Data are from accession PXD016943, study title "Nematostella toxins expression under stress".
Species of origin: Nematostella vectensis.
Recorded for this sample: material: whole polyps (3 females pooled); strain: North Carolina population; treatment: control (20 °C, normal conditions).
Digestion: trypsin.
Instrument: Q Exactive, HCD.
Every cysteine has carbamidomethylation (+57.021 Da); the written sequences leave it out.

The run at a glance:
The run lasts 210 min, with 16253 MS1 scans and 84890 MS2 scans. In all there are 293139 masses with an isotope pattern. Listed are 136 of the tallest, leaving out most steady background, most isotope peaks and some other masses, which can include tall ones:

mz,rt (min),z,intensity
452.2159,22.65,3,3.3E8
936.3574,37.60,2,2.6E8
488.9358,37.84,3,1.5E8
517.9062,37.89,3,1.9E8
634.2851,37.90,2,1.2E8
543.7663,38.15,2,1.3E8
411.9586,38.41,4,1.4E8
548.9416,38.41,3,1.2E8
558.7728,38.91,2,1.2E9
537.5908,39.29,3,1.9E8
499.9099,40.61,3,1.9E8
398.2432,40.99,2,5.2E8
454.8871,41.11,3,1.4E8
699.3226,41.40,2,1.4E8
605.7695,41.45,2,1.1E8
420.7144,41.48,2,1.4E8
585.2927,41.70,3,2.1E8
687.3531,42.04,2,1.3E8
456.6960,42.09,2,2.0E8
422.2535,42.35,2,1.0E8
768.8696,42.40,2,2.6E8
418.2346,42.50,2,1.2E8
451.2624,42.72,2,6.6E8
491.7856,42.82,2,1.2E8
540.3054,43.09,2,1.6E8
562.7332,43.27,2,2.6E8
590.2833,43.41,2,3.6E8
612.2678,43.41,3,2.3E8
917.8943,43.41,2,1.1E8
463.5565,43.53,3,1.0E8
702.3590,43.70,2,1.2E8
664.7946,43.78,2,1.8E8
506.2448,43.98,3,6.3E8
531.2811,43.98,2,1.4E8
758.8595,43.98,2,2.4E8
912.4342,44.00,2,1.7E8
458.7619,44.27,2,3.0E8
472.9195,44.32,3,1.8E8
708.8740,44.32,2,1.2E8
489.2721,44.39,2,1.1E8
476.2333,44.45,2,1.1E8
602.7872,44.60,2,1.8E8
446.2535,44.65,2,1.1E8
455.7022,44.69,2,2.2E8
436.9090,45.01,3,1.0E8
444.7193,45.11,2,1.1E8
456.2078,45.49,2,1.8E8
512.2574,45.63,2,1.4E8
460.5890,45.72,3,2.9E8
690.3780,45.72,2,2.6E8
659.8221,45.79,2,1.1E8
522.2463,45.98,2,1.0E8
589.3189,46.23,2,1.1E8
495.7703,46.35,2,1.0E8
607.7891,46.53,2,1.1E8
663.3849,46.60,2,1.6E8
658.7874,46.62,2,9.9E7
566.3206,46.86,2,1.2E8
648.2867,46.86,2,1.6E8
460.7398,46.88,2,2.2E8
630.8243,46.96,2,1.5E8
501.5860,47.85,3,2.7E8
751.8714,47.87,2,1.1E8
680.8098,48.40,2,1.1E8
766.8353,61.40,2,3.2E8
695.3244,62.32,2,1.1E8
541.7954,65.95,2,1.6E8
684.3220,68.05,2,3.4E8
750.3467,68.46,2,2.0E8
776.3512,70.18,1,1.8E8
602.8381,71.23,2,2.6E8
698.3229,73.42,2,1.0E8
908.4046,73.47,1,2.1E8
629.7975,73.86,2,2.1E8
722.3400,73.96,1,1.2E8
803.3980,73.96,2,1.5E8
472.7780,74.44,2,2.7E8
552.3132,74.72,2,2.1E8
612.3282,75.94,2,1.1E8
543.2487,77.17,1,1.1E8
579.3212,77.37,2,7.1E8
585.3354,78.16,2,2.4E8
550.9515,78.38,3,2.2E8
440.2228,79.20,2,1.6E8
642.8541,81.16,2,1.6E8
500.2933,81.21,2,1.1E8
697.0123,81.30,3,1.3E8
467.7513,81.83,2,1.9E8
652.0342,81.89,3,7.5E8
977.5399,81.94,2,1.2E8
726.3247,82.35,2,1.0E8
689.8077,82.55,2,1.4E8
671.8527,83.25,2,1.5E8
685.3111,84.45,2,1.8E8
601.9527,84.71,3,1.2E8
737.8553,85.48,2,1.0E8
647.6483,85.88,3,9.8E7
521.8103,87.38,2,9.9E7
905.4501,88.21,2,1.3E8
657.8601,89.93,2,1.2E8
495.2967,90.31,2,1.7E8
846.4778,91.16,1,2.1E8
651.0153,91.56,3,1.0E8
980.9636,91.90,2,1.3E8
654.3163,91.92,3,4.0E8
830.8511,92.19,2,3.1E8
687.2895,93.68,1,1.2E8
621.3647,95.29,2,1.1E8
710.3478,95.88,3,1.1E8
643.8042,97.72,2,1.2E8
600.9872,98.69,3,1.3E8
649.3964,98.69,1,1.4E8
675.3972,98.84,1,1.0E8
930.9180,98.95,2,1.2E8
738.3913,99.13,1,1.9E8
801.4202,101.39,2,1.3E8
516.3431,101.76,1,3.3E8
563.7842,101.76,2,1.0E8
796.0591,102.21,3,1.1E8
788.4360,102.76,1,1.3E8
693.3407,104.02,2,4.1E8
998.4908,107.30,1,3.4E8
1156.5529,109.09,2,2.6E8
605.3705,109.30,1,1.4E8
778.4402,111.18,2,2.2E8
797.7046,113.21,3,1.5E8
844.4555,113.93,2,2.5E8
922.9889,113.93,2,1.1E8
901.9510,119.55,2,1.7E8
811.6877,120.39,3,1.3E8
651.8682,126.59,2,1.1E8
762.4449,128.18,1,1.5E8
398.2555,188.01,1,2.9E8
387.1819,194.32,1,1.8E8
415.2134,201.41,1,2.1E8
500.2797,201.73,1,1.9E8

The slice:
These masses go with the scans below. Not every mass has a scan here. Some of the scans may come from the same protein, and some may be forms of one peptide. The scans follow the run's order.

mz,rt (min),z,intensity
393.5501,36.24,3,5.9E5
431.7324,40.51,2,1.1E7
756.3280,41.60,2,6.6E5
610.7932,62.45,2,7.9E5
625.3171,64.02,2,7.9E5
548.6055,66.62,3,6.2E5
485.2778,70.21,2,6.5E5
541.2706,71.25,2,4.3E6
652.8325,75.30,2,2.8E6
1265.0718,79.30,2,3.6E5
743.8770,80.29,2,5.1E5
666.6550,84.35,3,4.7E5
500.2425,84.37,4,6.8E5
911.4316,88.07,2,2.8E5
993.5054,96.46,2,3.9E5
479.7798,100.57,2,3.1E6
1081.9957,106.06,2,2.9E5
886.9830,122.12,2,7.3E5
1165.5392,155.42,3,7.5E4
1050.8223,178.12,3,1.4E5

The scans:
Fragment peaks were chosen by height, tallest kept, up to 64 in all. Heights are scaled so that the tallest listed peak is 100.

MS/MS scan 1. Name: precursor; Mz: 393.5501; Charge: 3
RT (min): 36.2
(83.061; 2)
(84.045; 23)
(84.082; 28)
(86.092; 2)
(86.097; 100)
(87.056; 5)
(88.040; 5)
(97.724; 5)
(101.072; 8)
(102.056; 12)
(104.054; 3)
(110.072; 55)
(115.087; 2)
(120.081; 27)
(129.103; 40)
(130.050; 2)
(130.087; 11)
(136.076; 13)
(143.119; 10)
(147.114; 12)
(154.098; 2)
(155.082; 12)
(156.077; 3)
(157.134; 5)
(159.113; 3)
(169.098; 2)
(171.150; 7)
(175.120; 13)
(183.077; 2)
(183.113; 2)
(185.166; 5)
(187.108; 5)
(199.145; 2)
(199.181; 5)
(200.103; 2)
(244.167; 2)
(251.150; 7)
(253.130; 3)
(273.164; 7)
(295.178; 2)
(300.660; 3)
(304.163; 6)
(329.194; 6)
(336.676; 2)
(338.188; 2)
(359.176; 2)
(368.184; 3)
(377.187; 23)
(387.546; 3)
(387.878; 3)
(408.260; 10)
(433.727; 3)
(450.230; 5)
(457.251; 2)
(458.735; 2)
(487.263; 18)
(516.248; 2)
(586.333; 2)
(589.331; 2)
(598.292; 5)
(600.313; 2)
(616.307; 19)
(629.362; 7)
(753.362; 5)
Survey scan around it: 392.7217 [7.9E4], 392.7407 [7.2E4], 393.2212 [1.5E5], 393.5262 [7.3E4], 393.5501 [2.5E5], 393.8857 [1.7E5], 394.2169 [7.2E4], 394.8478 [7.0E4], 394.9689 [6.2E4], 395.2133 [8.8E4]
Proposed peptide: QALLHEGTGPR, probability 0.99
Protein: Structural maintenance of chromosomes protein 3 (NEMVEDRAFT_v1g50013, A7SQ80)
Fragment assignments: 175.120 = y1 | 329.194 = y3 | 487.263 = y5 | 616.307 = y6 | 753.362 = y7 | 377.187 = y7++ | 433.727 = y8++ | 200.103 = b2 | 598.292 = y6-H2O | 368.184 = y7-H2O++ | 183.077 = b2-NH3 | 295.178 = b3-H2O | 408.260 = b4-H2O | 273.164 = b5-H2O++ | 101.072 = a1 | 387.546 = prec-H2O+++ | 387.878 = prec-NH3+++ | 155.082 = int(GP) | 251.150 = int(LH) | 84.045 = immonium E-H2O | 86.097 = immonium L/I | 102.056 = immonium E | 110.072 = immonium H

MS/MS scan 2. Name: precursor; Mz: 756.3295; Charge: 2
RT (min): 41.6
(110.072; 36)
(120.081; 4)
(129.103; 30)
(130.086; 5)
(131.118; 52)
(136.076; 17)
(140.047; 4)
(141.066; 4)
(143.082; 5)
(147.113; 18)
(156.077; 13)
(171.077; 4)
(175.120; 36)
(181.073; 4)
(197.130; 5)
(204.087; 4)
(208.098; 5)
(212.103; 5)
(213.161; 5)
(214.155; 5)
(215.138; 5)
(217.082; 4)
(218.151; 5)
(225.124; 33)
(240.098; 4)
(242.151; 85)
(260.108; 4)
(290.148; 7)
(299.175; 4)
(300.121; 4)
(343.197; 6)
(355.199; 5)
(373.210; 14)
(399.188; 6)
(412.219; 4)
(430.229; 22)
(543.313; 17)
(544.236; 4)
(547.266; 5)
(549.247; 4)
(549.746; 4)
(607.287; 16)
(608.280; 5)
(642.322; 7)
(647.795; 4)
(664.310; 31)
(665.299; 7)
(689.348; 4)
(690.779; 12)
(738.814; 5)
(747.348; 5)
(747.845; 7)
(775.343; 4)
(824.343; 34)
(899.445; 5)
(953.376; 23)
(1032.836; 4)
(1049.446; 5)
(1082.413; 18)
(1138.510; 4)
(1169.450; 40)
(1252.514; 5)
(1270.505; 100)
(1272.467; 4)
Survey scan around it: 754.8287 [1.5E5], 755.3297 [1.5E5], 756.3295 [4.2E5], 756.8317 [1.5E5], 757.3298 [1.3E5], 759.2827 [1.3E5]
Proposed peptide: LQTSEECGPGYDR, probability 0.99
Protein: Uncharacterized protein (NEMVEDRAFT_v1g211529, A7SFL7)
Fragment assignments: 175.120 = y1 | 290.148 = y2 | 607.287 = y5 | 664.310 = y6 | 824.343 = y7 | 953.376 = y8 | 1082.413 = y9 | 1169.450 = y10 | 1270.505 = y11 | 242.151 = b2 | 343.197 = b3 | 430.229 = b4 | 1252.514 = y11-H2O | 690.779 = y12-H2O++ | 225.124 = b2-NH3 | 412.219 = b4-H2O | 214.155 = a2 | 212.103 = int(GPG) | 217.082 = int(SE) | 136.076 = immonium Y

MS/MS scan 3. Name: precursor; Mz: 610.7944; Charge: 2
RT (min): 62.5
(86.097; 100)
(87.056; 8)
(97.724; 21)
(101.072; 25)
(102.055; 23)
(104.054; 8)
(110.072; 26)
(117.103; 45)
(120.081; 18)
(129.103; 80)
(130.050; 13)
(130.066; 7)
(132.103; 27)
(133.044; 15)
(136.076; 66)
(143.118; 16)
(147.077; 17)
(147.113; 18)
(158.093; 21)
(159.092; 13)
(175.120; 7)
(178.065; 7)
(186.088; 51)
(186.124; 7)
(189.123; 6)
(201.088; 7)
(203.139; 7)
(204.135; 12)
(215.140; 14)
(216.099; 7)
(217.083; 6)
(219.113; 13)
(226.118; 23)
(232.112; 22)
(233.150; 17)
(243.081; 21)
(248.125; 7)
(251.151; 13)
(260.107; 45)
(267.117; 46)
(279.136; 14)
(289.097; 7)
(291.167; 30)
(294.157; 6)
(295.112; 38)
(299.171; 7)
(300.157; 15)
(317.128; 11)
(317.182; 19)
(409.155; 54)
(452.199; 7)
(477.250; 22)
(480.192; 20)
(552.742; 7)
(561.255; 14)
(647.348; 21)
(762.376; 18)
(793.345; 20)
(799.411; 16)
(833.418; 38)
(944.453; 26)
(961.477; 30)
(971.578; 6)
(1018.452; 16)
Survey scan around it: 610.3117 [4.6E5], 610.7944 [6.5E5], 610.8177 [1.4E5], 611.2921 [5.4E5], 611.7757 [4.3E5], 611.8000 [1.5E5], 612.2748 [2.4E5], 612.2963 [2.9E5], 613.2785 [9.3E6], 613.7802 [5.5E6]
Proposed peptide: VCQADGLWSGK, probability 0.99
Protein: Sushi domain-containing protein (NEMVEDRAFT_v1g125072, A7SNM5)
Fragment assignments: 147.113 = y1 | 204.135 = y2 | 291.167 = y3 | 477.250 = y4 | 647.348 = y6 | 762.376 = y7 | 833.418 = y8 | 961.477 = y9 | 561.255 = y10++ | 260.107 = b2 | 129.103 = y1-H2O | 186.124 = y2-H2O | 944.453 = y9-NH3 | 552.742 = y10-NH3++ | 232.112 = a2 | 86.097 = immonium L/I | 101.072 = immonium Q | 133.044 = immonium C(cam) | 159.092 = immonium W

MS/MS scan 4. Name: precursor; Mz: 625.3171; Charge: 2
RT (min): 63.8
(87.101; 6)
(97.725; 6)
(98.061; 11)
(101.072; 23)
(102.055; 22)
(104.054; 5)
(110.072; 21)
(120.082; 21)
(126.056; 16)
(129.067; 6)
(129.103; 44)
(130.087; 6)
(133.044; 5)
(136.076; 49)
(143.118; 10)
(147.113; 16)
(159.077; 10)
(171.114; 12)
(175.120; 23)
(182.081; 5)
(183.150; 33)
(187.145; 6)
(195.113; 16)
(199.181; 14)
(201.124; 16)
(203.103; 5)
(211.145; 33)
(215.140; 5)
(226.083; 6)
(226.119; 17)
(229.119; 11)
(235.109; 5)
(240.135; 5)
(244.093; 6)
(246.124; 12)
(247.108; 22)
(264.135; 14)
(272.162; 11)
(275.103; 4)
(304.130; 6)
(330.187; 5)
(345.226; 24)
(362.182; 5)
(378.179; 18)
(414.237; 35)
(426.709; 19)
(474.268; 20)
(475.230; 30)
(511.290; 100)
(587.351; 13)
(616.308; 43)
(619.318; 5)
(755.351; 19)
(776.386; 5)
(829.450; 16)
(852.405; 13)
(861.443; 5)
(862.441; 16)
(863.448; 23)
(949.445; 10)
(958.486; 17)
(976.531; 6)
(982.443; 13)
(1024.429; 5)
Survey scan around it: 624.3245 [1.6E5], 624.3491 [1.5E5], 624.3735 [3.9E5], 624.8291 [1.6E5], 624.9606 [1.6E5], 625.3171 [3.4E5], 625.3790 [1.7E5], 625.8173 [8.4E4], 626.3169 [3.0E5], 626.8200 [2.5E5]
Proposed peptide: QYENQLEGLR, probability 0.99
Protein: Charged multivesicular body protein 5 (NEMVEDRAFT_v1g233999, A7RHP5)
Fragment assignments: 175.120 = y1 | 345.226 = y3 | 474.268 = y4 | 587.351 = y5 | 829.450 = y7 | 958.486 = y8 | 275.103 = b2-NH3 | 101.072 = a1 | 264.135 = a2 | 616.308 = prec-H2O++ | 102.055 = immonium E | 136.076 = immonium Y

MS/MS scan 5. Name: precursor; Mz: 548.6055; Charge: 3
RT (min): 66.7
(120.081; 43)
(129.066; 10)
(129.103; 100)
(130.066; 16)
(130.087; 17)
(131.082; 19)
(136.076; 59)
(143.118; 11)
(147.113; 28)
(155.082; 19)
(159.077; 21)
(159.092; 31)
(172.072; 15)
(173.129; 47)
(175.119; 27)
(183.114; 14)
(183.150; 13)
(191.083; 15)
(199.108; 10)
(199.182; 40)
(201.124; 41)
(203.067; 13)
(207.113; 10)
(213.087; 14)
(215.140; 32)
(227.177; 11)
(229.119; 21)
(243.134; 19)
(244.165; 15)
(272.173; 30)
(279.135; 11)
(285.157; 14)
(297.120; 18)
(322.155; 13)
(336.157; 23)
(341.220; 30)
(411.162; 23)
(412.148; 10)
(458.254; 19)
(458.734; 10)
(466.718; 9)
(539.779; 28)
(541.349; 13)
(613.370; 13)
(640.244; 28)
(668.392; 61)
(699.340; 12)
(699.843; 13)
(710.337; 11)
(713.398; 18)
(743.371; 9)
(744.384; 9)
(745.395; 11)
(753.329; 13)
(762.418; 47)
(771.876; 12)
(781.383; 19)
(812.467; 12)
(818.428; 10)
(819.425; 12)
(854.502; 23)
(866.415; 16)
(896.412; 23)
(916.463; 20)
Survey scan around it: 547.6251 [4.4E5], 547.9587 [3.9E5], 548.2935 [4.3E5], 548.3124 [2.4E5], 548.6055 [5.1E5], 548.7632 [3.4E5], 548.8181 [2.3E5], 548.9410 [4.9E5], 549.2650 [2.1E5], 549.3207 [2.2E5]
Proposed peptide: TGSDEYTKPYDVIR, probability 0.90
Protein: Cadherin 3 (A0A4Y6AD02)
Fragment assignments: 175.119 = y1 | 762.418 = y6 | 699.843 = y11++ | 743.371 = y12++ | 771.876 = y13++ | 159.077 = b2 | 745.395 = y6-NH3 | 131.082 = a2 | 136.076 = immonium Y

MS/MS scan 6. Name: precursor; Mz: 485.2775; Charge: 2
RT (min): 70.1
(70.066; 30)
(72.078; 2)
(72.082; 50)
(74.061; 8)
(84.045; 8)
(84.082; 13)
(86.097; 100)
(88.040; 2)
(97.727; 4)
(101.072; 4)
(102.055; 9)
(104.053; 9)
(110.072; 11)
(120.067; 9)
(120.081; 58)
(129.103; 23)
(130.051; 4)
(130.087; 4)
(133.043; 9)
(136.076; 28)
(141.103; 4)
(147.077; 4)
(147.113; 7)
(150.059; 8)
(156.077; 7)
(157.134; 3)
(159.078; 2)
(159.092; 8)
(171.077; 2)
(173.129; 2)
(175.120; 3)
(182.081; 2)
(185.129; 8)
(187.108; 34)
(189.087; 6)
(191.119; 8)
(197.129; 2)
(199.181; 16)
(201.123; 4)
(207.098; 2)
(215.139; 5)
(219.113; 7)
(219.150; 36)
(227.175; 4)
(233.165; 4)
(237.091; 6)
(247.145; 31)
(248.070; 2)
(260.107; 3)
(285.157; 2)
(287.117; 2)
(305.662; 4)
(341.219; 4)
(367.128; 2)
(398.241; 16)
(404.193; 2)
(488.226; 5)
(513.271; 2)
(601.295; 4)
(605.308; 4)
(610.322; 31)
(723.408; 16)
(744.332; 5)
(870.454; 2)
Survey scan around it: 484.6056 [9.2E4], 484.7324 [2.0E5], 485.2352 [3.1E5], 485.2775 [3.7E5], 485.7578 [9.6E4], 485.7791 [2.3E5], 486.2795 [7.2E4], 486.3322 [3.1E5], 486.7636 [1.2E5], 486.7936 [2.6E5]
Proposed peptide: VFLPDGPPK, probability 0.99
Protein: Cadherin 3 (A0A4Y6AD02)
Fragment assignments: 147.113 = y1 | 341.219 = y3 | 398.241 = y4 | 513.271 = y5 | 610.322 = y6 | 305.662 = y6++ | 723.408 = y7 | 247.145 = b2 | 129.103 = y1-H2O | 130.087 = y1-NH3 | 219.150 = a2 | 70.066 = immonium P | 72.082 = immonium V | 84.082 = immonium K-NH3 | 86.097 = immonium L/I | 88.040 = immonium D | 120.081 = immonium F

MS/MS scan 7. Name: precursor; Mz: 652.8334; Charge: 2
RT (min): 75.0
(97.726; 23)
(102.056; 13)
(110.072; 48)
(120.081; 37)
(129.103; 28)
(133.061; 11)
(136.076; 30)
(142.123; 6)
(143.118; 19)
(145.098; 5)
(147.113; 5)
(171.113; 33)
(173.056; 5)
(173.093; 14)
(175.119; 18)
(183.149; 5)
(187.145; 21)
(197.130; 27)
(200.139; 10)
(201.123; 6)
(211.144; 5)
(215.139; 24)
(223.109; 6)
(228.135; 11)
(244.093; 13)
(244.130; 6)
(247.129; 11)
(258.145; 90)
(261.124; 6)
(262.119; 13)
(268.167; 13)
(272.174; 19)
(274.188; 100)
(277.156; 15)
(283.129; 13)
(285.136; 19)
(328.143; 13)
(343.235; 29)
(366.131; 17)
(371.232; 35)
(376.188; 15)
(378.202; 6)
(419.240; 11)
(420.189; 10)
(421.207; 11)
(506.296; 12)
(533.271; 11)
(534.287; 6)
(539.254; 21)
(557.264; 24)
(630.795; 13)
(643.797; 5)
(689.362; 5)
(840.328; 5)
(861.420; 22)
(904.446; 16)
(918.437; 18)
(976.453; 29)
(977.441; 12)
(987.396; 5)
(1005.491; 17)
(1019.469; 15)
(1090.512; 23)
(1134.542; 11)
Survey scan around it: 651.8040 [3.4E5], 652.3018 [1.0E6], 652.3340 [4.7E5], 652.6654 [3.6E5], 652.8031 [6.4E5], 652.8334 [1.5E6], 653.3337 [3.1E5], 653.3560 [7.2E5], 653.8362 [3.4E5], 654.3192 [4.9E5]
Proposed peptide: VAETGEEGLFPR, probability 0.99
Protein: SH3 domain-containing protein (NEMVEDRAFT_v1g195585, A7T2F6)
Fragment assignments: 175.119 = y1 | 272.174 = y2 | 419.240 = y3 | 904.446 = y8 | 1005.491 = y9 | 1134.542 = y10 | 171.113 = b2 | 143.118 = a2 | 102.056 = immonium E | 120.081 = immonium F

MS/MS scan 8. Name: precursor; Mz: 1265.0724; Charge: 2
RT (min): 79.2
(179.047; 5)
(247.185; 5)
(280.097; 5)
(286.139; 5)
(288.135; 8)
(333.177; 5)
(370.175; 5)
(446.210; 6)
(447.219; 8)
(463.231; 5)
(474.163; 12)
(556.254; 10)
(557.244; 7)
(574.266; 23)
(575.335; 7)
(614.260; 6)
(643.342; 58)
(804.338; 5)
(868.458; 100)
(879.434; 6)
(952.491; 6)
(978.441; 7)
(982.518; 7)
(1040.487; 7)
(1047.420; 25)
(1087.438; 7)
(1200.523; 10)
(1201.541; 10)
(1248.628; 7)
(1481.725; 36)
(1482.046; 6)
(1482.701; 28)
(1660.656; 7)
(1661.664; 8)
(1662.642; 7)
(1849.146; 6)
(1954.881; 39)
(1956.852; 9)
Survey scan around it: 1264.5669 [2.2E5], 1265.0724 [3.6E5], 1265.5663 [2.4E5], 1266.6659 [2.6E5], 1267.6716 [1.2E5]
Proposed peptide: WTGTQPTCDPAICGDPGAPVNGEK selected as M+1, probability 0.90
Protein: Sushi domain-containing protein (NEMVEDRAFT_v1g125072, A7SNM5)
Fragment assignments: 333.177 = y3 | 447.219 = y4 | 643.342 = y6 | 868.458 = y9 | 1040.487 = y11 | 1200.523 = y12 | 1481.725 = y15 | 1954.881 = y19 | 288.135 = b2 | 446.210 = b4 | 574.266 = b5 | 1047.420 = b9 | 1660.656 = b15 | 556.254 = b5-H2O | 557.244 = b5-NH3 | 474.163 = int(PTCD) | 614.260 = int(PAICGD) | 1661.664 = b15 M+1

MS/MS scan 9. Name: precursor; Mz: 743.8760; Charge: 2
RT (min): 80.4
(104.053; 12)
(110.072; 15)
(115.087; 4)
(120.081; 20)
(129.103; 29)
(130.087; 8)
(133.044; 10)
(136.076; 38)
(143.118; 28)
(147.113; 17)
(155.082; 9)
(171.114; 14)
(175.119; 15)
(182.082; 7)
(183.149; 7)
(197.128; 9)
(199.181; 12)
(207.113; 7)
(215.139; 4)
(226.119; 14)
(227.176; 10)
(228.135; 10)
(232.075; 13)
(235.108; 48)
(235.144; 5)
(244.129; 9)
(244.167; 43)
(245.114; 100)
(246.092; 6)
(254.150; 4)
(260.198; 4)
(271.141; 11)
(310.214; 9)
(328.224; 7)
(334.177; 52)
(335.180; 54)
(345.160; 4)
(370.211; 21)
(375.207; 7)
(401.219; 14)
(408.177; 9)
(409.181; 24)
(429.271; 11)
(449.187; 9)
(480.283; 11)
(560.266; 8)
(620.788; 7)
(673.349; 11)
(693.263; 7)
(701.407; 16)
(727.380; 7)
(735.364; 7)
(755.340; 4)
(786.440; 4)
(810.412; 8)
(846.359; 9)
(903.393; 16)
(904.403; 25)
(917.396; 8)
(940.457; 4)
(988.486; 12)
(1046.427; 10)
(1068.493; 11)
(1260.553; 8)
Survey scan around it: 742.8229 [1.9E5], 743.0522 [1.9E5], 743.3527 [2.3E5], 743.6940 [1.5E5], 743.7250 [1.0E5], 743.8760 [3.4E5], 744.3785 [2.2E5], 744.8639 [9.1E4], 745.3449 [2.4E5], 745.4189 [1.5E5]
Proposed peptide: LLTLEAADSGDPER, probability 0.75 or other, probability 0.25
Protein: Cadherin 3 (A0A4Y6AD02), if the peptide is right
Fragment assignments: 175.119 = y1 | 401.219 = y3 | 846.359 = y8 | 917.396 = y9 | 227.176 = b2 | 328.224 = b3 | 310.214 = b3-H2O | 199.181 = a2 | 735.364 = prec-NH3++

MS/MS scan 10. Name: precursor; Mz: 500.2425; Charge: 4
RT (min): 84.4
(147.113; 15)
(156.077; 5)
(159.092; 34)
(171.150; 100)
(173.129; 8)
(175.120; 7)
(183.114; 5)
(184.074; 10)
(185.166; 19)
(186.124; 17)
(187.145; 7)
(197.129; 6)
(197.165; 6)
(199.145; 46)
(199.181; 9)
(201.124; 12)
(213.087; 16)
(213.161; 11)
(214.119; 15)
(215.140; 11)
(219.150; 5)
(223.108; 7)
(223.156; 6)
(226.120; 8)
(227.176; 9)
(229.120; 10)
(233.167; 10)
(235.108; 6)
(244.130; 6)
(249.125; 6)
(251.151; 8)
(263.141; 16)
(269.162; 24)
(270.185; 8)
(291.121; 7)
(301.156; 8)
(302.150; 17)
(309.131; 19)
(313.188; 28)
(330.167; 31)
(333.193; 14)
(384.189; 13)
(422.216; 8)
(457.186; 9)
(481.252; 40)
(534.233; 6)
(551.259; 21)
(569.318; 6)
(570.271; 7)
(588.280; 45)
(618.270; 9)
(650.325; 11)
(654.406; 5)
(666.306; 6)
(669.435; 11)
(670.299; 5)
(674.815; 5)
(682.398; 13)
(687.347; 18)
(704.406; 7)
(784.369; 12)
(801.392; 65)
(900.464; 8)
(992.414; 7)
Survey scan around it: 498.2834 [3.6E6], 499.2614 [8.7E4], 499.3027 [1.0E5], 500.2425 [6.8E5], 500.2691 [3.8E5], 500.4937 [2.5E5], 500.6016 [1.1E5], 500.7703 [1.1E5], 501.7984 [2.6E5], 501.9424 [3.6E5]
Proposed peptide: GNHIEVLDKEDDNWWK, probability 0.99
Protein: SH3 domain-containing protein (NEMVEDRAFT_v1g195585, A7T2F6)
Fragment assignments: 147.113 = y1 | 333.193 = y2 | 992.414 = y7 | 618.270 = y9++ | 674.815 = y10++ | 309.131 = b3 | 422.216 = b4 | 551.259 = b5 | 650.325 = b6 | 666.306 = y10-NH3++ | 291.121 = b3-H2O | 534.233 = b5-NH3 | 159.092 = immonium W

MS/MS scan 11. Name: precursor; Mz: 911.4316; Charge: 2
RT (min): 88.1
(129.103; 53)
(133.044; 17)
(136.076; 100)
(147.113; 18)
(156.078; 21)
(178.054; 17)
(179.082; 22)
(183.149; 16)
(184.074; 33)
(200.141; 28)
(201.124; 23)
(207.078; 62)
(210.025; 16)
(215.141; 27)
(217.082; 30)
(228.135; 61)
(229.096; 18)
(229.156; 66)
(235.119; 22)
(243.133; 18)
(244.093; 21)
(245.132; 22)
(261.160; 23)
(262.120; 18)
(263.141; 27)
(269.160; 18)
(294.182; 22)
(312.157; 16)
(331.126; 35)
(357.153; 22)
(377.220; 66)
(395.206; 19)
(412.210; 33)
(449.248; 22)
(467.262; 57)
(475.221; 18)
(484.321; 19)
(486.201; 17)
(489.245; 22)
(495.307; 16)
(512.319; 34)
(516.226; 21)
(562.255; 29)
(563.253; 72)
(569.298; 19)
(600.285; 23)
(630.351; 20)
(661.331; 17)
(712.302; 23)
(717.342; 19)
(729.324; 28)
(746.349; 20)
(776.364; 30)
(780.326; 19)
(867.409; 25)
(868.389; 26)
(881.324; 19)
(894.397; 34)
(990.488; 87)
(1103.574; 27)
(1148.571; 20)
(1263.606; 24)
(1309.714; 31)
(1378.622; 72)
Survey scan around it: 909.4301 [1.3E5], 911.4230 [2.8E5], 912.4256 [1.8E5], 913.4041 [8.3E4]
Proposed peptide: SENLDCITLDGDQVSR, probability 0.90
Protein: Structural maintenance of chromosomes protein 3 (NEMVEDRAFT_v1g50013, A7SQ80)
Fragment assignments: 661.331 = y6 | 776.364 = y7 | 990.488 = y9 | 1103.574 = y10 | 1263.606 = y11 | 1378.622 = y12 | 217.082 = b2 | 331.126 = b3 | 133.044 = immonium C(cam)

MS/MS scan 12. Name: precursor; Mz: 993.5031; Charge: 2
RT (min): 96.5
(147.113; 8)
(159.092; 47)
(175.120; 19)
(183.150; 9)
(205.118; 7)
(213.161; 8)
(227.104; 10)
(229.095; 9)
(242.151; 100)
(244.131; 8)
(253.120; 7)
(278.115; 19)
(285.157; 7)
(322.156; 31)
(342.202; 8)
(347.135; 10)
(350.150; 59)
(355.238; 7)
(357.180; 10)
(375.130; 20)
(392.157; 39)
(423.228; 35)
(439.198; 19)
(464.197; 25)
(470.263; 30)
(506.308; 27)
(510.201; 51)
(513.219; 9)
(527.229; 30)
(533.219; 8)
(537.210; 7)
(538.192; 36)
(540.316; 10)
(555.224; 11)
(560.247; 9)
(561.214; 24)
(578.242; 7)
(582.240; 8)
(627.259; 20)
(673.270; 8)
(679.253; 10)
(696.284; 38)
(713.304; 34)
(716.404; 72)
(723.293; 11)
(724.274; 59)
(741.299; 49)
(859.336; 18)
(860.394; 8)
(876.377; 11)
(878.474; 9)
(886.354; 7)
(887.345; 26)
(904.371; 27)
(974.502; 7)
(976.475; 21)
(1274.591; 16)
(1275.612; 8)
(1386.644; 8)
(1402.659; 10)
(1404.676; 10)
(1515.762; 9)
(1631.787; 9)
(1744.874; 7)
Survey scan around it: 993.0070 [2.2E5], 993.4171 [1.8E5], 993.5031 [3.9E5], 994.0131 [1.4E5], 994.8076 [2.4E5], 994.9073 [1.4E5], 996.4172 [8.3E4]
Proposed peptide: IQIDIQDTNNN[+0.9840]PPVFEK, probability 0.25 or IQIDIQDTNN[+0.9840]NPPVFEK, probability 0.20 or IQIDIQ[+0.9840]DTNNNPPVFEK, probability 0.15 or IQIDIQDTNNNPPVFEK selected as M+1, probability 0.15 or other, probability 0.25
A deamidated peptide is hard to tell from a heavier isotope of the unmodified one.
Protein: Cadherin 3 (A0A4Y6AD02), if the peptide is right
Fragment assignments (top candidate): 147.113 = y1 | 423.228 = y3 | 716.404 = y6 | 1275.612 = y11 | 1631.787 = y14 | 1744.874 = y15 | 242.151 = b2 | 355.238 = b3 | 470.263 = b4 | 1386.644 = y12-NH3 | 357.180 = int(QID)

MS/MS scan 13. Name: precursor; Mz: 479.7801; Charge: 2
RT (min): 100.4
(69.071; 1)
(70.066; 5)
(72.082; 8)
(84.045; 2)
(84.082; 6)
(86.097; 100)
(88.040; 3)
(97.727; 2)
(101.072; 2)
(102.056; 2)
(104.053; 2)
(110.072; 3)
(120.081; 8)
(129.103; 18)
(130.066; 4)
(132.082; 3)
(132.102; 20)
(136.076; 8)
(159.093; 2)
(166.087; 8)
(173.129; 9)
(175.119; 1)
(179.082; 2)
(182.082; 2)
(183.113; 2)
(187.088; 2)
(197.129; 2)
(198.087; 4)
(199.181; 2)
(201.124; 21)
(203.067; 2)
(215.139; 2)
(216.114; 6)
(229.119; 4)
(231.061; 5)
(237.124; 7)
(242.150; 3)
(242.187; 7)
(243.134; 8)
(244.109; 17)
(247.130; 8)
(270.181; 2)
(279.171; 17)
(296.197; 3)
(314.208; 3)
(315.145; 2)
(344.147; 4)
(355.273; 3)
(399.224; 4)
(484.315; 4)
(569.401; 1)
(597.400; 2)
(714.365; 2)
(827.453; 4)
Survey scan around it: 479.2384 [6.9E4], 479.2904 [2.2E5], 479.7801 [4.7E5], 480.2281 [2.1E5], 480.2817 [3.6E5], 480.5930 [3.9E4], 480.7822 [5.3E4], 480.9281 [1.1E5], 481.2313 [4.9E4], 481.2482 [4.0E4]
Proposed peptide: not identified

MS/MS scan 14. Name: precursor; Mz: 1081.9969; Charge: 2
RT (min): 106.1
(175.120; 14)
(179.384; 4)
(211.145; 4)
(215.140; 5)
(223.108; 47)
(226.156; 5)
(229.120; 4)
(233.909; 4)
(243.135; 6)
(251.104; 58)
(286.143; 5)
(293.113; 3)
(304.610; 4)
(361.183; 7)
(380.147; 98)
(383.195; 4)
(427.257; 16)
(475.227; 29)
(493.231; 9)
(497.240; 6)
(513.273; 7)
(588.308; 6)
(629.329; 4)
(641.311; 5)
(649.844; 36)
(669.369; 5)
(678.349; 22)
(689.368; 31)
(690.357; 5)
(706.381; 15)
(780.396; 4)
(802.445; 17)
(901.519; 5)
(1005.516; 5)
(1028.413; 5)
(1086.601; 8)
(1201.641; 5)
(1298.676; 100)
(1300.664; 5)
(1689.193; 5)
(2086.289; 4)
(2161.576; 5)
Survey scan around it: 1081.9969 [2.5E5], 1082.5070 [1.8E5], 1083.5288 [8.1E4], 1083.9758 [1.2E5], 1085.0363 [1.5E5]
Proposed peptide: SEYSMEIRATDSTKSNDAR selected as M+2, probability 0.50 or other, probability 0.50
Protein: Cadherin 3 (A0A4Y6AD02), if the peptide is right
Fragment assignments: 175.120 = y1 | 361.183 = y3 | 475.227 = y4 | 690.357 = y6 | 497.240 = y9++ | 380.147 = b3

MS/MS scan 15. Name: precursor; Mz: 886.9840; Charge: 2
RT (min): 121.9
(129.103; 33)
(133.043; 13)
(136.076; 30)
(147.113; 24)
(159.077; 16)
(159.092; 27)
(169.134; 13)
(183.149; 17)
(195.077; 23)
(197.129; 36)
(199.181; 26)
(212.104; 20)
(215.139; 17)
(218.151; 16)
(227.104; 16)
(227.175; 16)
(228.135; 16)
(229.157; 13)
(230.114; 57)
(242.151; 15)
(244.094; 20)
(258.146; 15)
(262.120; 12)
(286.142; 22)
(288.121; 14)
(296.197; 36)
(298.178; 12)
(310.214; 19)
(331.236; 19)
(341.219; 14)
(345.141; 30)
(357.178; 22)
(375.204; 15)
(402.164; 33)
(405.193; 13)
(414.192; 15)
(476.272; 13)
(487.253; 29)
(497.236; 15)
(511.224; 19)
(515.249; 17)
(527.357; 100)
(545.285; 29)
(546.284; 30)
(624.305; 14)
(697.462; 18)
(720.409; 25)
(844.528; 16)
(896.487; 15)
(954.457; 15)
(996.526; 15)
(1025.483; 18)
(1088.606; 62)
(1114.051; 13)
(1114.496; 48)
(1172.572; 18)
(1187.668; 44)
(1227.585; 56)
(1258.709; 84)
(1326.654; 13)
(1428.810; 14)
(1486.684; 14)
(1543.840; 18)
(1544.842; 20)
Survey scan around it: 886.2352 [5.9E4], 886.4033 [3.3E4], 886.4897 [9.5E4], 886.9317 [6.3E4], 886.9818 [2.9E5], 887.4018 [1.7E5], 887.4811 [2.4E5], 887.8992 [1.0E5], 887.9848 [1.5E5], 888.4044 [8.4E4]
Proposed peptide: TQDGIAVDEFGLPVLAK, probability 0.99
Protein: Charged multivesicular body protein 5 (NEMVEDRAFT_v1g233999, A7RHP5)
Fragment assignments: 147.113 = y1 | 218.151 = y2 | 331.236 = y3 | 527.357 = y5 | 697.462 = y7 | 844.528 = y8 | 1088.606 = y10 | 1187.668 = y11 | 1258.709 = y12 | 1428.810 = y14 | 1543.840 = y15 | 230.114 = b2 | 345.141 = b3 | 402.164 = b4 | 515.249 = b5 | 129.103 = y1-H2O | 212.104 = b2-H2O | 497.236 = b5-H2O | 487.253 = a5 | 242.151 = int(GIA) | 286.142 = int(DGI) | 310.214 = int(LPV) | 341.219 = int(GIAV) | 357.178 = int(DGIA) | 1544.842 = y15 M+1

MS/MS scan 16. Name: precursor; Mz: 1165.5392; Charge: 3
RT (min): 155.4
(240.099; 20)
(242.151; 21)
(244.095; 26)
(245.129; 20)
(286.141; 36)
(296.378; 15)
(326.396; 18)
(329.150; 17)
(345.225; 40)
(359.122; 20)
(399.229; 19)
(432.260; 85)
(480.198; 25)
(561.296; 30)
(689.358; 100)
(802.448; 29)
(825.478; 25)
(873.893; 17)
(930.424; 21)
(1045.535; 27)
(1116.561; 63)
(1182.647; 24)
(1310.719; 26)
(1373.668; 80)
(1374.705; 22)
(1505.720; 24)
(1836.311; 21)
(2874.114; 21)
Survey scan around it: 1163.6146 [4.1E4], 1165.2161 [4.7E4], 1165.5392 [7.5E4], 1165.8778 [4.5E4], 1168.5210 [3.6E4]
Proposed peptide: KLNIDQIEDIQDDMADMMEQANEIQESLGR selected as M+2, probability 0.55 or KLNIDQIEDIQ[+0.9840]DDMADMMEQANEIQESLGR selected as M+1, probability 0.30 or other, probability 0.15
A deamidated peptide is hard to tell from a heavier isotope of the unmodified one.
Protein: Charged multivesicular body protein 5 (NEMVEDRAFT_v1g233999, A7RHP5)
Fragment assignments (top candidate): 345.225 = y3 | 432.260 = y4 | 561.296 = y5 | 689.358 = y6 | 802.448 = y7 | 1045.535 = y9 | 1116.561 = y10 | 1373.668 = y12 | 825.478 = b7 | 1182.647 = b10 | 1310.719 = b11 | 242.151 = int(QI) | 244.095 = int(DQ) | 359.122 = int(QDD)

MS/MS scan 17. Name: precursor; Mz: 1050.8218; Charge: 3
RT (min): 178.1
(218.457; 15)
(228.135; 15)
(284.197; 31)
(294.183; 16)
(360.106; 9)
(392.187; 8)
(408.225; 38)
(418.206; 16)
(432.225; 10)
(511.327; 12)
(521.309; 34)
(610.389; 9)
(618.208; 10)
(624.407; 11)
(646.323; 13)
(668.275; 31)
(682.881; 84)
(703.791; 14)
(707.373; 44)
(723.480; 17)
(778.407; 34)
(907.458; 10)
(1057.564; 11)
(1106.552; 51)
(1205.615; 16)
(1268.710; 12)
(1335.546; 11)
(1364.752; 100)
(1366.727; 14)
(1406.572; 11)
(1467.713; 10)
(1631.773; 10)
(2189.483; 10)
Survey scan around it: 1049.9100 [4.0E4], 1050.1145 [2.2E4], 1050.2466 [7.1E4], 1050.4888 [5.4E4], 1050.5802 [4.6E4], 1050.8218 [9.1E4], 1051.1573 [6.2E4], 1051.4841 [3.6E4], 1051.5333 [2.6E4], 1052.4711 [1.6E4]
Proposed peptide: DVDSECSQDTVVALYDFVAQEAGELNFK selected as M+1, probability 0.90
Protein: SH3 domain-containing protein (NEMVEDRAFT_v1g195585, A7T2F6)
Fragment assignments: 294.183 = y2 | 408.225 = y3 | 521.309 = y4 | 707.373 = y6 | 778.407 = y7 | 907.458 = y8 | 1106.552 = y10 | 1205.615 = y11 | 1467.713 = y13 | 1057.564 = y19++ | 1335.546 = b12 | 1406.572 = b13 | 284.197 = int(VAL)

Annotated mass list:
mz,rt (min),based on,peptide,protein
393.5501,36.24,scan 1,QALLHEGTGPR,Structural maintenance of chromosomes protein 3 (A7SQ80)
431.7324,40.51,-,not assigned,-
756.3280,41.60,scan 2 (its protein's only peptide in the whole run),LQTSEECGPGYDR,Uncharacterized protein (A7SFL7) (rests on one peptide)
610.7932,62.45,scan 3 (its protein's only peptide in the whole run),VCQADGLWSGK,Sushi domain-containing protein (A7SNM5) (rests on one peptide)
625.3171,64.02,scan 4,QYENQLEGLR,Charged multivesicular body protein 5 (A7RHP5)
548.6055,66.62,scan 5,TGSDEYTKPYDVIR,Cadherin 3 (A0A4Y6AD02)
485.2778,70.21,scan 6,VFLPDGPPK,Cadherin 3 (A0A4Y6AD02)
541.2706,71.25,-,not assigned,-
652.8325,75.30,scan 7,VAETGEEGLFPR,SH3 domain-containing protein (A7T2F6)
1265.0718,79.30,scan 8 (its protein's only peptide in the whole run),WTGTQPTCDPAICGDPGAPVNGEK selected as M+1,Sushi domain-containing protein (A7SNM5) (rests on one peptide)
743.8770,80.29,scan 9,LLTLEAADSGDPER (uncertain),"Cadherin 3 (A0A4Y6AD02), if the peptide is right"
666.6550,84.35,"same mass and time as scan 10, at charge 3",GNHIEVLDKEDDNWWK,SH3 domain-containing protein (A7T2F6)
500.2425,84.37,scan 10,GNHIEVLDKEDDNWWK,SH3 domain-containing protein (A7T2F6)
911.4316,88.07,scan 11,SENLDCITLDGDQVSR,Structural maintenance of chromosomes protein 3 (A7SQ80)
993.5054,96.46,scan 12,IQIDIQDTNNN[+0.9840]PPVFEK (only a guess),"Cadherin 3 (A0A4Y6AD02), if the peptide is right"
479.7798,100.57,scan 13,not assigned,-
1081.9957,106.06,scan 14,SEYSMEIRATDSTKSNDAR selected as M+2 (uncertain),"Cadherin 3 (A0A4Y6AD02), if the peptide is right"
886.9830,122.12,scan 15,TQDGIAVDEFGLPVLAK,Charged multivesicular body protein 5 (A7RHP5)
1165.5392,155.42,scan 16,KLNIDQIEDIQDDMADMMEQANEIQESLGR selected as M+2 (uncertain),Charged multivesicular body protein 5 (A7RHP5)
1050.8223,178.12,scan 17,DVDSECSQDTVVALYDFVAQEAGELNFK selected as M+1,SH3 domain-containing protein (A7T2F6)

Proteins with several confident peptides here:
- Scans 1 and 11: 2 peptides of Structural maintenance of chromosomes protein 3 (NEMVEDRAFT_v1g50013, A7SQ80). These scans cover residues 58-68 and 626-641 of its 1073 residues.
- Scans 3 and 8: 2 peptides of Sushi domain-containing protein (NEMVEDRAFT_v1g125072, A7SNM5). These scans cover residues 140-150 and 205-228 of its 272 residues.
- Scans 4, 15 and 16: 3 peptides of Charged multivesicular body protein 5 (NEMVEDRAFT_v1g233999, A7RHP5). These scans cover residues 74-83, 122-151 and 207-223 of its 224 residues.
- Scans 5 and 6: 2 peptides of Cadherin 3 (A0A4Y6AD02). These scans cover residues 1513-1521 and 3474-3487 of its 4462 residues. Scans 9, 12 and 14 may belong here too.
- Scans 7, 10 and 17: 3 peptides of SH3 domain-containing protein (NEMVEDRAFT_v1g195585, A7T2F6). These scans cover residues 51-78, 80-95 and 98-109 of its 115 residues.